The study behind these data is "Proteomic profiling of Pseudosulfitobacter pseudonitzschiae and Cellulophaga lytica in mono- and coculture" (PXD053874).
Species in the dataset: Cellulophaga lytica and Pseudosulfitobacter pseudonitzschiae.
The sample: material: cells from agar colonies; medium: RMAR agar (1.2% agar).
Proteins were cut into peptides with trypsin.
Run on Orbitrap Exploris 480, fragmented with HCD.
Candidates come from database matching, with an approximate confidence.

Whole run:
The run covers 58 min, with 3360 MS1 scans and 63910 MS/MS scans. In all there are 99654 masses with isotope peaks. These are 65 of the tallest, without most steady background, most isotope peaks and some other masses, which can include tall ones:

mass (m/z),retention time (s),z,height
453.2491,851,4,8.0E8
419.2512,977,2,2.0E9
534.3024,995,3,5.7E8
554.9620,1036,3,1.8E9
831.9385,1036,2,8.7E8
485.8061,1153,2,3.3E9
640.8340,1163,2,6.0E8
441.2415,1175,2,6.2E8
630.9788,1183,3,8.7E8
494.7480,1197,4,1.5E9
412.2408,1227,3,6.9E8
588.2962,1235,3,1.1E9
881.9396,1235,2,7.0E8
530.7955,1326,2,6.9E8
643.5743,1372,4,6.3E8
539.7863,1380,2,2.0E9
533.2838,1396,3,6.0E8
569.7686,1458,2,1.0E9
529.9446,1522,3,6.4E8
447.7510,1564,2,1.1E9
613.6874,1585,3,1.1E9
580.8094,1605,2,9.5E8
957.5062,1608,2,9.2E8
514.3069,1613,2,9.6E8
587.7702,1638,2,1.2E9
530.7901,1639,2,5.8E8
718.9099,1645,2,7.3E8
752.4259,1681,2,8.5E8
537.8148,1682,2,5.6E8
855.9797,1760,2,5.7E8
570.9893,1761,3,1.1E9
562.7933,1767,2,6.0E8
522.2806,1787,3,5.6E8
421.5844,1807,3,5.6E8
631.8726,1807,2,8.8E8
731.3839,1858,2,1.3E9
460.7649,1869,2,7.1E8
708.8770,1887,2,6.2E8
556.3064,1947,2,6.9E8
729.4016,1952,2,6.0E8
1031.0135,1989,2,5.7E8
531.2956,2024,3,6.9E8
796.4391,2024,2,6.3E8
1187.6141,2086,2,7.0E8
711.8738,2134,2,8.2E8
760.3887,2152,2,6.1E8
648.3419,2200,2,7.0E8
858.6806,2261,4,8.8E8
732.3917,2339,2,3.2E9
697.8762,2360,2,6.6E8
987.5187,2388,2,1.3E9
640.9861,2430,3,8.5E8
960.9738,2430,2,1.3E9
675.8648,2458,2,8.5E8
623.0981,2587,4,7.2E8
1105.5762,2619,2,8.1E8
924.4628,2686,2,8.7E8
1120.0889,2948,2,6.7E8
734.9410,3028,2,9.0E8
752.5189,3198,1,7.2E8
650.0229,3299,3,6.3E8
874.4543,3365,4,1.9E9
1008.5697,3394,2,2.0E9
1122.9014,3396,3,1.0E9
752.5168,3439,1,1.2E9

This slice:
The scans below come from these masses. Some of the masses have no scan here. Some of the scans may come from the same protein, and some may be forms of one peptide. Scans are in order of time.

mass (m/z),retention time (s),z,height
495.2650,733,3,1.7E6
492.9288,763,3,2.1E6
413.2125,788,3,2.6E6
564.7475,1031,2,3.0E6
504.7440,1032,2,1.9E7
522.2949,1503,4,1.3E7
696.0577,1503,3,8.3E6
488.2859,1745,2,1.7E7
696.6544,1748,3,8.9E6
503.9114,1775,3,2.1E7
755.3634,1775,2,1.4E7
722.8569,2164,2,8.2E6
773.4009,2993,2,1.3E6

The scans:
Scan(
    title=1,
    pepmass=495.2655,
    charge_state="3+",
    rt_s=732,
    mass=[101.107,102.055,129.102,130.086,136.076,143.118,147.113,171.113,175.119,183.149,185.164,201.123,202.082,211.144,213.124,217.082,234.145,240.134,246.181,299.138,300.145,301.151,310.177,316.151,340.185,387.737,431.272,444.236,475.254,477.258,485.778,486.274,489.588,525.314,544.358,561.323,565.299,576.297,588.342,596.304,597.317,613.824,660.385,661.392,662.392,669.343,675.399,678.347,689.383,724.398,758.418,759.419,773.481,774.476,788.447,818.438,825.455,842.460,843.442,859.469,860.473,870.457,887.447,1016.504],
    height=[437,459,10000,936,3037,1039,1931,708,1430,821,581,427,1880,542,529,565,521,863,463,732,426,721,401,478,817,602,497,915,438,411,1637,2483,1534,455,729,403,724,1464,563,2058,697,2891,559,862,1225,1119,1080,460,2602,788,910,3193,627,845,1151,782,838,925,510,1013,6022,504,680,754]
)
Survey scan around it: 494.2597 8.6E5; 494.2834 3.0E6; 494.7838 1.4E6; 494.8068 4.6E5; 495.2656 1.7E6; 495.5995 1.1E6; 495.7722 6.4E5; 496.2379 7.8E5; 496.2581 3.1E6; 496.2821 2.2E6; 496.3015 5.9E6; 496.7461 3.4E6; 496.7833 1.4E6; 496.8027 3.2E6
ID: KEPLEYKGQTYK (0.99)
From: Spermatogenesis-associated protein 20-like TRX domain-containing protein (Celly_0107, F0RFY2)
Fragment assignments:
mz,ion
147.113,y1
310.177,y2
596.304,y5
724.398,y6
444.236,y7++
1016.504,y8
565.299,y9++
613.824,y10++
678.347,y11++
669.343,b11++
129.102,y1-H2O
130.086,y1-NH3
240.134,b2-H2O
101.107,a1
489.588,precursor-NH3+++
340.185,int(EPL)
102.055,immonium E
136.076,immonium Y

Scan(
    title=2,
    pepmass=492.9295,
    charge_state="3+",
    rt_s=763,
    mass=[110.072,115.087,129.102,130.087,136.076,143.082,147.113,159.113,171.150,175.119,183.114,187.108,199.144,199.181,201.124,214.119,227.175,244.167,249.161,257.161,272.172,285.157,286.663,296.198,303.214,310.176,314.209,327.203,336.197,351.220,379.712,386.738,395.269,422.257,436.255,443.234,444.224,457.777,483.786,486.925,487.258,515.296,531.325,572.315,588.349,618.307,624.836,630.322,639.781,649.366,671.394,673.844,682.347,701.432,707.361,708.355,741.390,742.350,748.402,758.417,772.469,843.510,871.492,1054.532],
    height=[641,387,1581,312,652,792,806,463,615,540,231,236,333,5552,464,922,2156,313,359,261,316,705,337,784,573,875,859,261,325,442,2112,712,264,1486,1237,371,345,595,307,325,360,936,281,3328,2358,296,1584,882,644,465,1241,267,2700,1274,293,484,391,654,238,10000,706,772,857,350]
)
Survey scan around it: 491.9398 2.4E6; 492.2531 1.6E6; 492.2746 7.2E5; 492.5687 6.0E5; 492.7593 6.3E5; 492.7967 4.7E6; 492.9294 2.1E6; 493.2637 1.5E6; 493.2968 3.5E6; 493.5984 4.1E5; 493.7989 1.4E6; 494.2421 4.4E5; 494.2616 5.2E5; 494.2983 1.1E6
ID: LDGERKEPLEYK (0.90)
From: Spermatogenesis-associated protein 20-like TRX domain-containing protein (Celly_0107, F0RFY2)
Fragment assignments:
mz,ion
147.113,y1
310.176,y2
649.366,y5
624.836,y10++
682.347,y11++
129.102,y1-H2O
130.087,y1-NH3
673.844,y11-NH3++
201.124,a2
486.925,precursor-H2O+++
487.258,precursor-NH3+++
136.076,immonium Y
Looks chimeric with: AAAALGLKDR (2+, m/z 493.29): b2 143.082, y1 175.119, b3 214.119, b4 285.157, y4 531.325, y5 588.349, y6 701.432, y7 772.469, y8 843.510

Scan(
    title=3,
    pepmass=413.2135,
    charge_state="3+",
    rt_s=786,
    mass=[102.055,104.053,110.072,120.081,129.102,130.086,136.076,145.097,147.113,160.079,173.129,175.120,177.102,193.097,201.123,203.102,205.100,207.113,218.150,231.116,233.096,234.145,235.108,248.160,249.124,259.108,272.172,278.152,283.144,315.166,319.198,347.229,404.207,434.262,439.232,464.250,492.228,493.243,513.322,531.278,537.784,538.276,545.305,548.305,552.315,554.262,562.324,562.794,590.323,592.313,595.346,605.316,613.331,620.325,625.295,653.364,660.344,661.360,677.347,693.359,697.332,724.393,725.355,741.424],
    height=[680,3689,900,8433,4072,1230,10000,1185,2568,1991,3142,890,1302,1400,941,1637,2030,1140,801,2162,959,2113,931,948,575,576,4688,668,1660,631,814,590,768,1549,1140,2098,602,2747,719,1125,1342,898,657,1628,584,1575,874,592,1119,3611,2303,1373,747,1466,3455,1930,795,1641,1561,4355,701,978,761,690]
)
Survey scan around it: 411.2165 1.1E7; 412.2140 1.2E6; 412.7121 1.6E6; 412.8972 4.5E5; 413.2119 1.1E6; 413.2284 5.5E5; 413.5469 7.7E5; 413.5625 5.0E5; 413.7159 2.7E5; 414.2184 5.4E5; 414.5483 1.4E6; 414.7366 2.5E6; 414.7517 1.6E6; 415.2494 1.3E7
ID: YFGEDIHKTK (0.99)
From: Spermatogenesis-associated protein 20-like TRX domain-containing protein (Celly_0107, F0RFY2)
Fragment assignments:
mz,ion
147.113,y1
248.160,y2
513.322,y4
741.424,y6
464.250,y8++
537.784,y9++
129.102,y1-H2O
130.086,y1-NH3
724.393,y6-NH3
283.144,a2
102.055,immonium E
110.072,immonium H
120.081,immonium F
136.076,immonium Y

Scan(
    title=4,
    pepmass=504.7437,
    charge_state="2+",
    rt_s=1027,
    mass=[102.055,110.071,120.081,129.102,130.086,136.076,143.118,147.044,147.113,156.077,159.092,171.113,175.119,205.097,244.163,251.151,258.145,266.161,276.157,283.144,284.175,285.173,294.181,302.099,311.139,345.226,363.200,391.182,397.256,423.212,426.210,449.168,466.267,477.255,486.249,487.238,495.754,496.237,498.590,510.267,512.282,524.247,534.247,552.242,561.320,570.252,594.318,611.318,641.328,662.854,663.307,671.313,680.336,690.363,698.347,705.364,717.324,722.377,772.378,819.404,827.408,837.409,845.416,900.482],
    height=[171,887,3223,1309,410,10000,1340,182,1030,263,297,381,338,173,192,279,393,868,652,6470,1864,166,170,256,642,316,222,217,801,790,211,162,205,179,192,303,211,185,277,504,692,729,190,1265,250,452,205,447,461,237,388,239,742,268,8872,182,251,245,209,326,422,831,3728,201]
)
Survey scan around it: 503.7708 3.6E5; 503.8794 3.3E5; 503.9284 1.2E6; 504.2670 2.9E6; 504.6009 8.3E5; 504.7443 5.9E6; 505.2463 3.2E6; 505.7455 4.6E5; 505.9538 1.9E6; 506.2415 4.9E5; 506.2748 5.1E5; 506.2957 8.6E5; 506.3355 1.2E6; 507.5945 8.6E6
Compared with scan 3, the neutral mass is about 229.15 Da lighter. Recurring here: scan 3's y1. Shifted by that mass, divided by the ion's charge: that scan's y4 to 284.175 (y2 here), y6 to 512.282 (y4 here), y9++ to 423.212 (y7++ here).
ID: YFGEDIHK (0.99)
From: Spermatogenesis-associated protein 20-like TRX domain-containing protein (Celly_0107, F0RFY2)
Fragment assignments:
mz,ion
147.113,y1
284.175,y2
397.256,y3
512.282,y4
641.328,y5
698.347,y6
845.416,y7
423.212,y7++
311.139,b2
129.102,y1-H2O
130.086,y1-NH3
266.161,y2-H2O
680.336,y6-H2O
827.408,y7-H2O
283.144,a2
205.097,int(FG)
251.151,int(IH)
302.099,int(GED)
449.168,int(FGED)
102.055,immonium E
110.071,immonium H
120.081,immonium F
136.076,immonium Y

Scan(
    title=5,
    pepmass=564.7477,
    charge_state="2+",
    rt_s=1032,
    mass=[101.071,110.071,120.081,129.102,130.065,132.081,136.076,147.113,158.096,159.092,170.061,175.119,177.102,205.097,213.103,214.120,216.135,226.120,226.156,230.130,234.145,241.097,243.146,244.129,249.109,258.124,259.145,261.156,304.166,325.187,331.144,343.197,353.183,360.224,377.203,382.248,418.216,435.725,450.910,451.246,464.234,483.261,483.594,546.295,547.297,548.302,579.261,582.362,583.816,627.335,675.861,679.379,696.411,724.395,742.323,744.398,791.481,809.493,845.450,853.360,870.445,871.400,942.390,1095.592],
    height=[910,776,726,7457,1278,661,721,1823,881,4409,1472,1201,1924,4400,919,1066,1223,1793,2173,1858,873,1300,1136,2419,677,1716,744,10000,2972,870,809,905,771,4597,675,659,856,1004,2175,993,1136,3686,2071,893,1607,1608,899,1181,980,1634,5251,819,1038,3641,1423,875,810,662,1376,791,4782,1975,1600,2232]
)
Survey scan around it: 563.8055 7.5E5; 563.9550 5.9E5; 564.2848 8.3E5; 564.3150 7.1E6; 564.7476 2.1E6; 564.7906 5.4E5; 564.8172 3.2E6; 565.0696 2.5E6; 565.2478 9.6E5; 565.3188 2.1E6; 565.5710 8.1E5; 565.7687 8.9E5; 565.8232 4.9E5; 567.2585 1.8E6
ID: WAEYDSKTE (0.90)
From: Spermatogenesis-associated protein 20-like TRX domain-containing protein (Celly_0107, F0RFY2)
Fragment assignments:
mz,ion
249.109,y2
377.203,y3
464.234,y4
579.261,y5
742.323,y6
942.390,y8
258.124,b2
853.360,y7-H2O
230.130,a2
136.076,immonium Y
159.092,immonium W

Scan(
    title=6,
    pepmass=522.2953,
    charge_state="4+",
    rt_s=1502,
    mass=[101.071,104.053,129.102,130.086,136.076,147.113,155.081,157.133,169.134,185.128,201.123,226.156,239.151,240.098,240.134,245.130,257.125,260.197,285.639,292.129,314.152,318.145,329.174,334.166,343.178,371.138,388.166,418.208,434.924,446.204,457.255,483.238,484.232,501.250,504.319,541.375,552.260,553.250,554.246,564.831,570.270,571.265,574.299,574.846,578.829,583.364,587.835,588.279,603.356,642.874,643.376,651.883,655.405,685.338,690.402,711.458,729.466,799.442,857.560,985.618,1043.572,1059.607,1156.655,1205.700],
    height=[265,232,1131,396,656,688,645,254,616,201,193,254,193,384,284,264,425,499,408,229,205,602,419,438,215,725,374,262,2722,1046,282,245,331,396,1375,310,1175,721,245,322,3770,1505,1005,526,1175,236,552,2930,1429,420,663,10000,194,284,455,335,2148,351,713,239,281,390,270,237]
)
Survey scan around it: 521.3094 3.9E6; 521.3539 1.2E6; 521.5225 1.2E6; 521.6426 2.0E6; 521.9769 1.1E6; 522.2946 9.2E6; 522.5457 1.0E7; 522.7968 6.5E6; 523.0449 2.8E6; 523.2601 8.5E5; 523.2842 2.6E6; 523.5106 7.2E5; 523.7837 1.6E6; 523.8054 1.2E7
ID: QQMLSPVPGYQKPKPFLK (0.99)
From: Spermatogenesis-associated protein 20-like TRX domain-containing protein (Celly_0107, F0RFY2)
Fragment assignments:
mz,ion
147.113,y1
260.197,y2
504.319,y4
729.466,y6
857.560,y7
985.618,y8
574.846,y9++
1205.700,y10
603.356,y10++
651.883,y11++
434.924,y11+++
257.125,b2
388.166,b3
501.250,b4
588.279,b5
685.338,b6
129.102,y1-H2O
130.086,y1-NH3
643.376,y11-NH3++
240.098,b2-NH3
371.138,b3-NH3
483.238,b4-H2O
570.270,b5-H2O
101.071,a1
155.081,int(PG)
201.123,int(LS)
226.156,int(KP)
245.130,int(ML)
292.129,int(YQ)
318.145,int(PGY)
446.204,int(PGYQ)
574.299,int(PGYQK)
583.364,int(PKPFL)
104.053,immonium M
136.076,immonium Y

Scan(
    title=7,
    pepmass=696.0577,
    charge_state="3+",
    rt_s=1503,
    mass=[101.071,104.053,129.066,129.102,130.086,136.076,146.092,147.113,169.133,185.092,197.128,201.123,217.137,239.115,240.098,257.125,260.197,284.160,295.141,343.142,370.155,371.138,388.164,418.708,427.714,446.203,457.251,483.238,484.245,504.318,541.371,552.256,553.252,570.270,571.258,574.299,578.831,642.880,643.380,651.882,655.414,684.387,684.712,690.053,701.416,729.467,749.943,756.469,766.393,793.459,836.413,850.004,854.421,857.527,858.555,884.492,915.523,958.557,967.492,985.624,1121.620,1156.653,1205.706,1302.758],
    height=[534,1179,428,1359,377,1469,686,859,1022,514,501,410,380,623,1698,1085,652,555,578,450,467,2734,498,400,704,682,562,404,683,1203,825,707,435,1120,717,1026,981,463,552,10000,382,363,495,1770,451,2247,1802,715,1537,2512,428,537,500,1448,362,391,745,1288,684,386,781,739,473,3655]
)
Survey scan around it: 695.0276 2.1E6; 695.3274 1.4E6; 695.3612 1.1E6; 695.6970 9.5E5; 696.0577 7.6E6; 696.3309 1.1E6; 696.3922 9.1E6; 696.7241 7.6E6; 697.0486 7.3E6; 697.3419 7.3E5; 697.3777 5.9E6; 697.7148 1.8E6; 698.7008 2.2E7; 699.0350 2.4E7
The same neutral mass as scan 6, at another charge and at about the same time. The peaks in common include that scan's b3, y1, y2, y4, y6, y8, y10 and y11++.
ID: QQMLSPVPGYQKPKPFLK (0.99)
From: Spermatogenesis-associated protein 20-like TRX domain-containing protein (Celly_0107, F0RFY2)
Fragment assignments:
mz,ion
147.113,y1
260.197,y2
504.318,y4
729.467,y6
985.624,y8
1205.706,y10
1302.758,y11
651.882,y11++
701.416,y12++
749.943,y13++
793.459,y14++
850.004,y15++
915.523,y16++
257.125,b2
388.164,b3
129.102,y1-H2O
130.086,y1-NH3
239.115,b2-H2O
240.098,b2-NH3
370.155,b3-H2O
371.138,b3-NH3
483.238,b4-H2O
570.270,b5-H2O
571.258,b5-NH3
766.393,b7-H2O
101.071,a1
690.053,precursor-H2O+++
169.133,int(PV-CO)
185.092,int(SP)
197.128,int(PV)
201.123,int(LS)
284.160,int(SPV)
446.203,int(PGYQ)
574.299,int(PGYQK)
104.053,immonium M
136.076,immonium Y

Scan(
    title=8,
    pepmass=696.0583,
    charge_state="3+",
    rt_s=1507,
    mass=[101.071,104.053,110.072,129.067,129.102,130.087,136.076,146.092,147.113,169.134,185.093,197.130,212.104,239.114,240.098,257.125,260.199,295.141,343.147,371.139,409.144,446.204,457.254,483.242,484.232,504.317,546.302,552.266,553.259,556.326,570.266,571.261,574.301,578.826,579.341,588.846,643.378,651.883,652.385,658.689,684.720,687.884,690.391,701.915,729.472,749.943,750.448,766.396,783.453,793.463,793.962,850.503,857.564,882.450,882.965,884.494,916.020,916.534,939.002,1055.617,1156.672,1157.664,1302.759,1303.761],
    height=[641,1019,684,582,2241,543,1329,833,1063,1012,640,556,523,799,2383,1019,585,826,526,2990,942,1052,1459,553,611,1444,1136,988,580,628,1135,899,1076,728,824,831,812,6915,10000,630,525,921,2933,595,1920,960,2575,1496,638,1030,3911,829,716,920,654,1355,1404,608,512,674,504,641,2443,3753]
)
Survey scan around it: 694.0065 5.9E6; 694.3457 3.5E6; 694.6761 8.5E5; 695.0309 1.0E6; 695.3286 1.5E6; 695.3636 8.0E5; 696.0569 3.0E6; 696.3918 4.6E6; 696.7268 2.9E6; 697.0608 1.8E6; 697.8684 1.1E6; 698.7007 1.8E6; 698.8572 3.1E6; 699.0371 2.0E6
Same neutral mass as scan 6, in a different charge state and at about the same time. Recurring here: that scan's b2, y1, y2, y4, y6, y7 and y11++.
ID: QQMLSPVPGYQKPKPFLK (0.99)
From: Spermatogenesis-associated protein 20-like TRX domain-containing protein (Celly_0107, F0RFY2)
Fragment assignments:
mz,ion
147.113,y1
260.199,y2
504.317,y4
729.472,y6
857.564,y7
1302.759,y11
651.883,y11++
749.943,y13++
793.463,y14++
257.125,b2
129.102,y1-H2O
130.087,y1-NH3
643.378,y11-NH3++
239.114,b2-H2O
240.098,b2-NH3
371.139,b3-NH3
483.242,b4-H2O
570.266,b5-H2O
571.261,b5-NH3
766.396,b7-H2O
101.071,a1
690.391,precursor-NH3+++
169.134,int(PV-CO)
185.093,int(SP)
197.130,int(PV)
446.204,int(PGYQ)
574.301,int(PGYQK)
104.053,immonium M
136.076,immonium Y
652.385,y11++ isotope
1303.761,y11 isotope

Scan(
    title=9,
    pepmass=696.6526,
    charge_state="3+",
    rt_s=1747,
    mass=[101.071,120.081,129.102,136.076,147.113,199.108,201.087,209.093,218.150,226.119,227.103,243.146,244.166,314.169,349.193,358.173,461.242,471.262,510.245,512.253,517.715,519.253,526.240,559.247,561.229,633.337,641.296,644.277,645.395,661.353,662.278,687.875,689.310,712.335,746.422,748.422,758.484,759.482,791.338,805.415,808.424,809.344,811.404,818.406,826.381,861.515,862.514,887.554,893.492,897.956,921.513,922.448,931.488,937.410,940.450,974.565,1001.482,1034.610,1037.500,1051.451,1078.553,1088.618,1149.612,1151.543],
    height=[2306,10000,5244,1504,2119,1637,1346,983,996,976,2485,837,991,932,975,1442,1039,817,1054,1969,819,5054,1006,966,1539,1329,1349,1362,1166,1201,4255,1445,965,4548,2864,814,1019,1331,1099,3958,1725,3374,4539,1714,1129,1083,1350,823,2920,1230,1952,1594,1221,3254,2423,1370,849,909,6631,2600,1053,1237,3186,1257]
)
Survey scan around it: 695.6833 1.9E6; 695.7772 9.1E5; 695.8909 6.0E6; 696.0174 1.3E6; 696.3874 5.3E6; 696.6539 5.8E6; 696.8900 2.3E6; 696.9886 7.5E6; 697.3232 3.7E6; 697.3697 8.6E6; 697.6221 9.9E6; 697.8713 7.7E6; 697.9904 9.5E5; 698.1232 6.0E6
ID: KMDADTFQNPEVAEYMAK (0.99)
From: Spermatogenesis-associated protein 20-like TRX domain-containing protein (Celly_0107, F0RFY2)
Fragment assignments:
mz,ion
147.113,y1
218.150,y2
349.193,y3
512.253,y4
641.296,y5
712.335,y6
811.404,y7
940.450,y8
1037.500,y9
519.253,y9++
1151.543,y10
561.229,b5
662.278,b6
809.344,b7
937.410,b8
1051.451,b9
129.102,y1-H2O
922.448,y8-H2O
510.245,y9-H2O++
644.277,b6-H2O
791.338,b7-H2O
517.715,b9-NH3++
199.108,int(PE-CO)
201.087,int(AE)
209.093,int(PE-H2O)
227.103,int(PE)
101.071,immonium Q
120.081,immonium F
136.076,immonium Y

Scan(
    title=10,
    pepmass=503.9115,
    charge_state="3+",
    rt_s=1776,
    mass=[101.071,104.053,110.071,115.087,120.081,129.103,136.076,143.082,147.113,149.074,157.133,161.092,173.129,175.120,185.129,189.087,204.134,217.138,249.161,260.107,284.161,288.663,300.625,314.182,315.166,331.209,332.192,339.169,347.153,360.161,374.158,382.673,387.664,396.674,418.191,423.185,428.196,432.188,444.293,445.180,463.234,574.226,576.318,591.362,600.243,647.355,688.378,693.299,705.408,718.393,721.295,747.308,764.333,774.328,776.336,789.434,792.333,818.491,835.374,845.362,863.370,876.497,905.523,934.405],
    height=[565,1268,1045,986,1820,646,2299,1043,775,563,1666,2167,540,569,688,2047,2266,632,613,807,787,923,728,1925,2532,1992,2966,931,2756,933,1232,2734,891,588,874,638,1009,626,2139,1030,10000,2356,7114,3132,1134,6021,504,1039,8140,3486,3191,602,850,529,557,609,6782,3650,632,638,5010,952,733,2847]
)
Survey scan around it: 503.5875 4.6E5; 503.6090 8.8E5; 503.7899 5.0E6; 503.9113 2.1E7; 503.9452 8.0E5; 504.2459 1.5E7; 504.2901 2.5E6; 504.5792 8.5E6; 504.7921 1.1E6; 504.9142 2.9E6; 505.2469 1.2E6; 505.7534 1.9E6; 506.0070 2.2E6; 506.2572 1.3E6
ID: SGYHEFAAALMQGK (0.99)
From: Spermatogenesis-associated protein 20-like TRX domain-containing protein (Celly_0107, F0RFY2)
Fragment assignments:
mz,ion
147.113,y1
204.134,y2
332.192,y3
463.234,y4
576.318,y5
288.663,y5++
647.355,y6
718.393,y7
789.434,y8
445.180,b4
574.226,b5
721.295,b6
792.333,b7
396.674,b7++
863.370,b8
432.188,b8++
934.405,b9
129.103,y1-H2O
314.182,y3-H2O
315.166,y3-NH3
774.328,b7-H2O
387.664,b7-H2O++
845.362,b8-H2O
423.185,b8-H2O++
693.299,a6
764.333,a7
835.374,a8
115.087,int(AA-CO)
143.082,int(AA)
157.133,int(AL-CO)
185.129,int(AL)
260.107,int(MQ)
101.071,immonium Q
104.053,immonium M
110.071,immonium H
120.081,immonium F
136.076,immonium Y
Looks chimeric with: TSINFIGVR (2+, m/z 503.79): y1 175.120, b2 189.087, y3 331.209, y4 444.293, y5 591.362, y6 705.408, y7 818.491, y8 905.523

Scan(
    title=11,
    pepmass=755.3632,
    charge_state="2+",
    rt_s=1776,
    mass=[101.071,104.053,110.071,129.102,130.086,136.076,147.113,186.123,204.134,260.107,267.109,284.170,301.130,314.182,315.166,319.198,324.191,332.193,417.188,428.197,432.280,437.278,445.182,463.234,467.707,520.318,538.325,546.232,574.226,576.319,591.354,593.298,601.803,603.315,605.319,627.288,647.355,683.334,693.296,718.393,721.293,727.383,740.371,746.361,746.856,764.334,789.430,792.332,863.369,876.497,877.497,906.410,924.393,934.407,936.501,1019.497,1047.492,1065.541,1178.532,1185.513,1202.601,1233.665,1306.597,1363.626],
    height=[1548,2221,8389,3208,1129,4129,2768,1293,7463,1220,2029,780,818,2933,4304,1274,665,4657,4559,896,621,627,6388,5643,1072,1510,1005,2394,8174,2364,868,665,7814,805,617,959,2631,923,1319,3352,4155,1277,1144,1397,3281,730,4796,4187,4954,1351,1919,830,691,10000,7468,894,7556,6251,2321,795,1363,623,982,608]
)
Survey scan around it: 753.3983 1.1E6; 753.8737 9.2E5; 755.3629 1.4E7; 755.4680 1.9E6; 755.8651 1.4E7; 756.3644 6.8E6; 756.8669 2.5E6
Same neutral mass as scan 10, at another charge and at about the same time. Shared peaks include that scan's y1, y2, y3, y4, y5, y6, y7 and y8.
ID: SGYHEFAAALMQGK (0.99)
From: Spermatogenesis-associated protein 20-like TRX domain-containing protein (Celly_0107, F0RFY2)
Fragment assignments:
mz,ion
147.113,y1
204.134,y2
332.193,y3
463.234,y4
576.319,y5
647.355,y6
718.393,y7
789.430,y8
936.501,y9
1065.541,y10
1202.601,y11
601.803,y11++
683.334,y12++
445.182,b4
574.226,b5
721.293,b6
792.332,b7
863.369,b8
934.407,b9
467.707,b9++
1047.492,b10
1178.532,b11
1306.597,b12
129.102,y1-H2O
130.086,y1-NH3
186.123,y2-H2O
314.182,y3-H2O
315.166,y3-NH3
417.188,a4
546.232,a5
693.296,a6
764.334,a7
906.410,a9
1019.497,a10
746.361,precursor-H2O++
746.856,precursor-NH3++
260.107,int(MQ)
267.109,int(HE)
301.130,int(YH)
101.071,immonium Q
104.053,immonium M
110.071,immonium H
136.076,immonium Y

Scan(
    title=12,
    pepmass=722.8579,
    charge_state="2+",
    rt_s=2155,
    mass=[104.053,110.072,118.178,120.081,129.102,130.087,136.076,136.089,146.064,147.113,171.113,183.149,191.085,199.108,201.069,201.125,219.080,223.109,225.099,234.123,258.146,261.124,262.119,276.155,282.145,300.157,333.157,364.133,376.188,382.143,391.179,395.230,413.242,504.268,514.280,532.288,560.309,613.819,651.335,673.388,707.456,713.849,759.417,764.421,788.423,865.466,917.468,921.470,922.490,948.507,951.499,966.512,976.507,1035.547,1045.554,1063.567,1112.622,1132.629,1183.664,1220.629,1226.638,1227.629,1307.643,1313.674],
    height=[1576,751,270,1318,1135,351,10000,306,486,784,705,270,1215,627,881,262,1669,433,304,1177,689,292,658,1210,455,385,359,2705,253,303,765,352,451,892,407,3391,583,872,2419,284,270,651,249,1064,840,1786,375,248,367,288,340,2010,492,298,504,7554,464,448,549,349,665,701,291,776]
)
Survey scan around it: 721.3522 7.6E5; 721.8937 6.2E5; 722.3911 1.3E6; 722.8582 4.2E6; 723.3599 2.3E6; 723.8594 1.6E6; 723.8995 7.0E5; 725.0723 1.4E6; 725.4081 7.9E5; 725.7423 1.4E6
ID: MSYPTTIFLDEK (0.99)
From: Spermatogenesis-associated protein 20-like TRX domain-containing protein (Celly_0107, F0RFY2)
Fragment assignments:
mz,ion
147.113,y1
276.155,y2
391.179,y3
504.268,y4
651.335,y5
764.421,y6
865.466,y7
966.512,y8
1063.567,y9
532.288,y9++
1226.638,y10
613.819,y10++
1313.674,y11
219.080,b2
382.143,b3
129.102,y1-H2O
130.087,y1-NH3
258.146,y2-H2O
948.507,y8-H2O
1045.554,y9-H2O
201.069,b2-H2O
364.133,b3-H2O
191.085,a2
713.849,precursor-H2O++
171.113,int(PT-CO)
199.108,int(PT)
261.124,int(YP)
282.145,int(PTT-H2O)
300.157,int(PTT)
376.188,int(FLD)
413.242,int(PTTI)
560.309,int(PTTIF)
673.388,int(PTTIFL)
104.053,immonium M
120.081,immonium F
136.076,immonium Y

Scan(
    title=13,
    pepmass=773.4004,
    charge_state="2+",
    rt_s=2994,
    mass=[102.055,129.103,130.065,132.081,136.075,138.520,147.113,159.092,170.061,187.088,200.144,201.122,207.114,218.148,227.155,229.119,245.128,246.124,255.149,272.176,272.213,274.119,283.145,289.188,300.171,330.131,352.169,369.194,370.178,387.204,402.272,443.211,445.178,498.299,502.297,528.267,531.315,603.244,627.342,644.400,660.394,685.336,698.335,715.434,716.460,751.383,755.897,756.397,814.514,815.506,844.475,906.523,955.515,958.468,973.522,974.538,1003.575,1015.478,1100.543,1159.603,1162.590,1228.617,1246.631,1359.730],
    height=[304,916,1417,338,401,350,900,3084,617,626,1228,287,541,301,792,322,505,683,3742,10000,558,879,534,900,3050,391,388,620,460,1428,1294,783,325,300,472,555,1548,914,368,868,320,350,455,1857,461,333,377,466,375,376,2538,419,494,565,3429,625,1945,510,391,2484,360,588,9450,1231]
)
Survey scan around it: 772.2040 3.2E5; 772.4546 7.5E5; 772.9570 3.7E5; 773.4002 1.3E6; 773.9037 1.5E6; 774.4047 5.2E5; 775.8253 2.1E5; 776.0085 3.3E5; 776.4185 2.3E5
ID: WLSWEEAIELAAK (0.99)
From: Spermatogenesis-associated protein 20-like TRX domain-containing protein (Celly_0107, F0RFY2)
Fragment assignments:
mz,ion
147.113,y1
218.148,y2
289.188,y3
402.272,y4
531.315,y5
644.400,y6
715.434,y7
844.475,y8
973.522,y9
1159.603,y10
1246.631,y11
1359.730,y12
300.171,b2
387.204,b3
129.103,y1-H2O
201.122,y2-NH3
955.515,y9-H2O
1228.617,y11-H2O
369.194,b3-H2O
272.176,a2
246.124,int(SW-CO)
274.119,int(SW)
330.131,int(EEA)
102.055,immonium E
159.092,immonium W

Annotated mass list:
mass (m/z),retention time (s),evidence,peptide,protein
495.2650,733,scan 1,KEPLEYKGQTYK,Spermatogenesis-associated protein 20-like TRX domain-containing protein (F0RFY2)
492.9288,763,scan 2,LDGERKEPLEYK,Spermatogenesis-associated protein 20-like TRX domain-containing protein (F0RFY2)
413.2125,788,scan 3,YFGEDIHKTK,Spermatogenesis-associated protein 20-like TRX domain-containing protein (F0RFY2)
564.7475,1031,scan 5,WAEYDSKTE,Spermatogenesis-associated protein 20-like TRX domain-containing protein (F0RFY2)
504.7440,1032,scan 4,YFGEDIHK,Spermatogenesis-associated protein 20-like TRX domain-containing protein (F0RFY2)
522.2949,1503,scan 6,QQMLSPVPGYQKPKPFLK,Spermatogenesis-associated protein 20-like TRX domain-containing protein (F0RFY2)
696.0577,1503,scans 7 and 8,QQMLSPVPGYQKPKPFLK,Spermatogenesis-associated protein 20-like TRX domain-containing protein (F0RFY2)
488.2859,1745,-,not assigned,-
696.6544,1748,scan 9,KMDADTFQNPEVAEYMAK,Spermatogenesis-associated protein 20-like TRX domain-containing protein (F0RFY2)
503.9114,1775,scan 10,SGYHEFAAALMQGK,Spermatogenesis-associated protein 20-like TRX domain-containing protein (F0RFY2)
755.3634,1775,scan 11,SGYHEFAAALMQGK,Spermatogenesis-associated protein 20-like TRX domain-containing protein (F0RFY2)
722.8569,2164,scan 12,MSYPTTIFLDEK,Spermatogenesis-associated protein 20-like TRX domain-containing protein (F0RFY2)
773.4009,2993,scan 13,WLSWEEAIELAAK,Spermatogenesis-associated protein 20-like TRX domain-containing protein (F0RFY2)

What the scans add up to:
- Scans 1, 2, 3, 4, 5, 6, 7, 8, 9, 10, 11, 12 and 13: 10 peptides of Spermatogenesis-associated protein 20-like TRX domain-containing protein (Celly_0107, F0RFY2). These scans cover residues 31-43, 64-81, 88-104, 111-154, 158-167 and 169-177 of its 177 residues.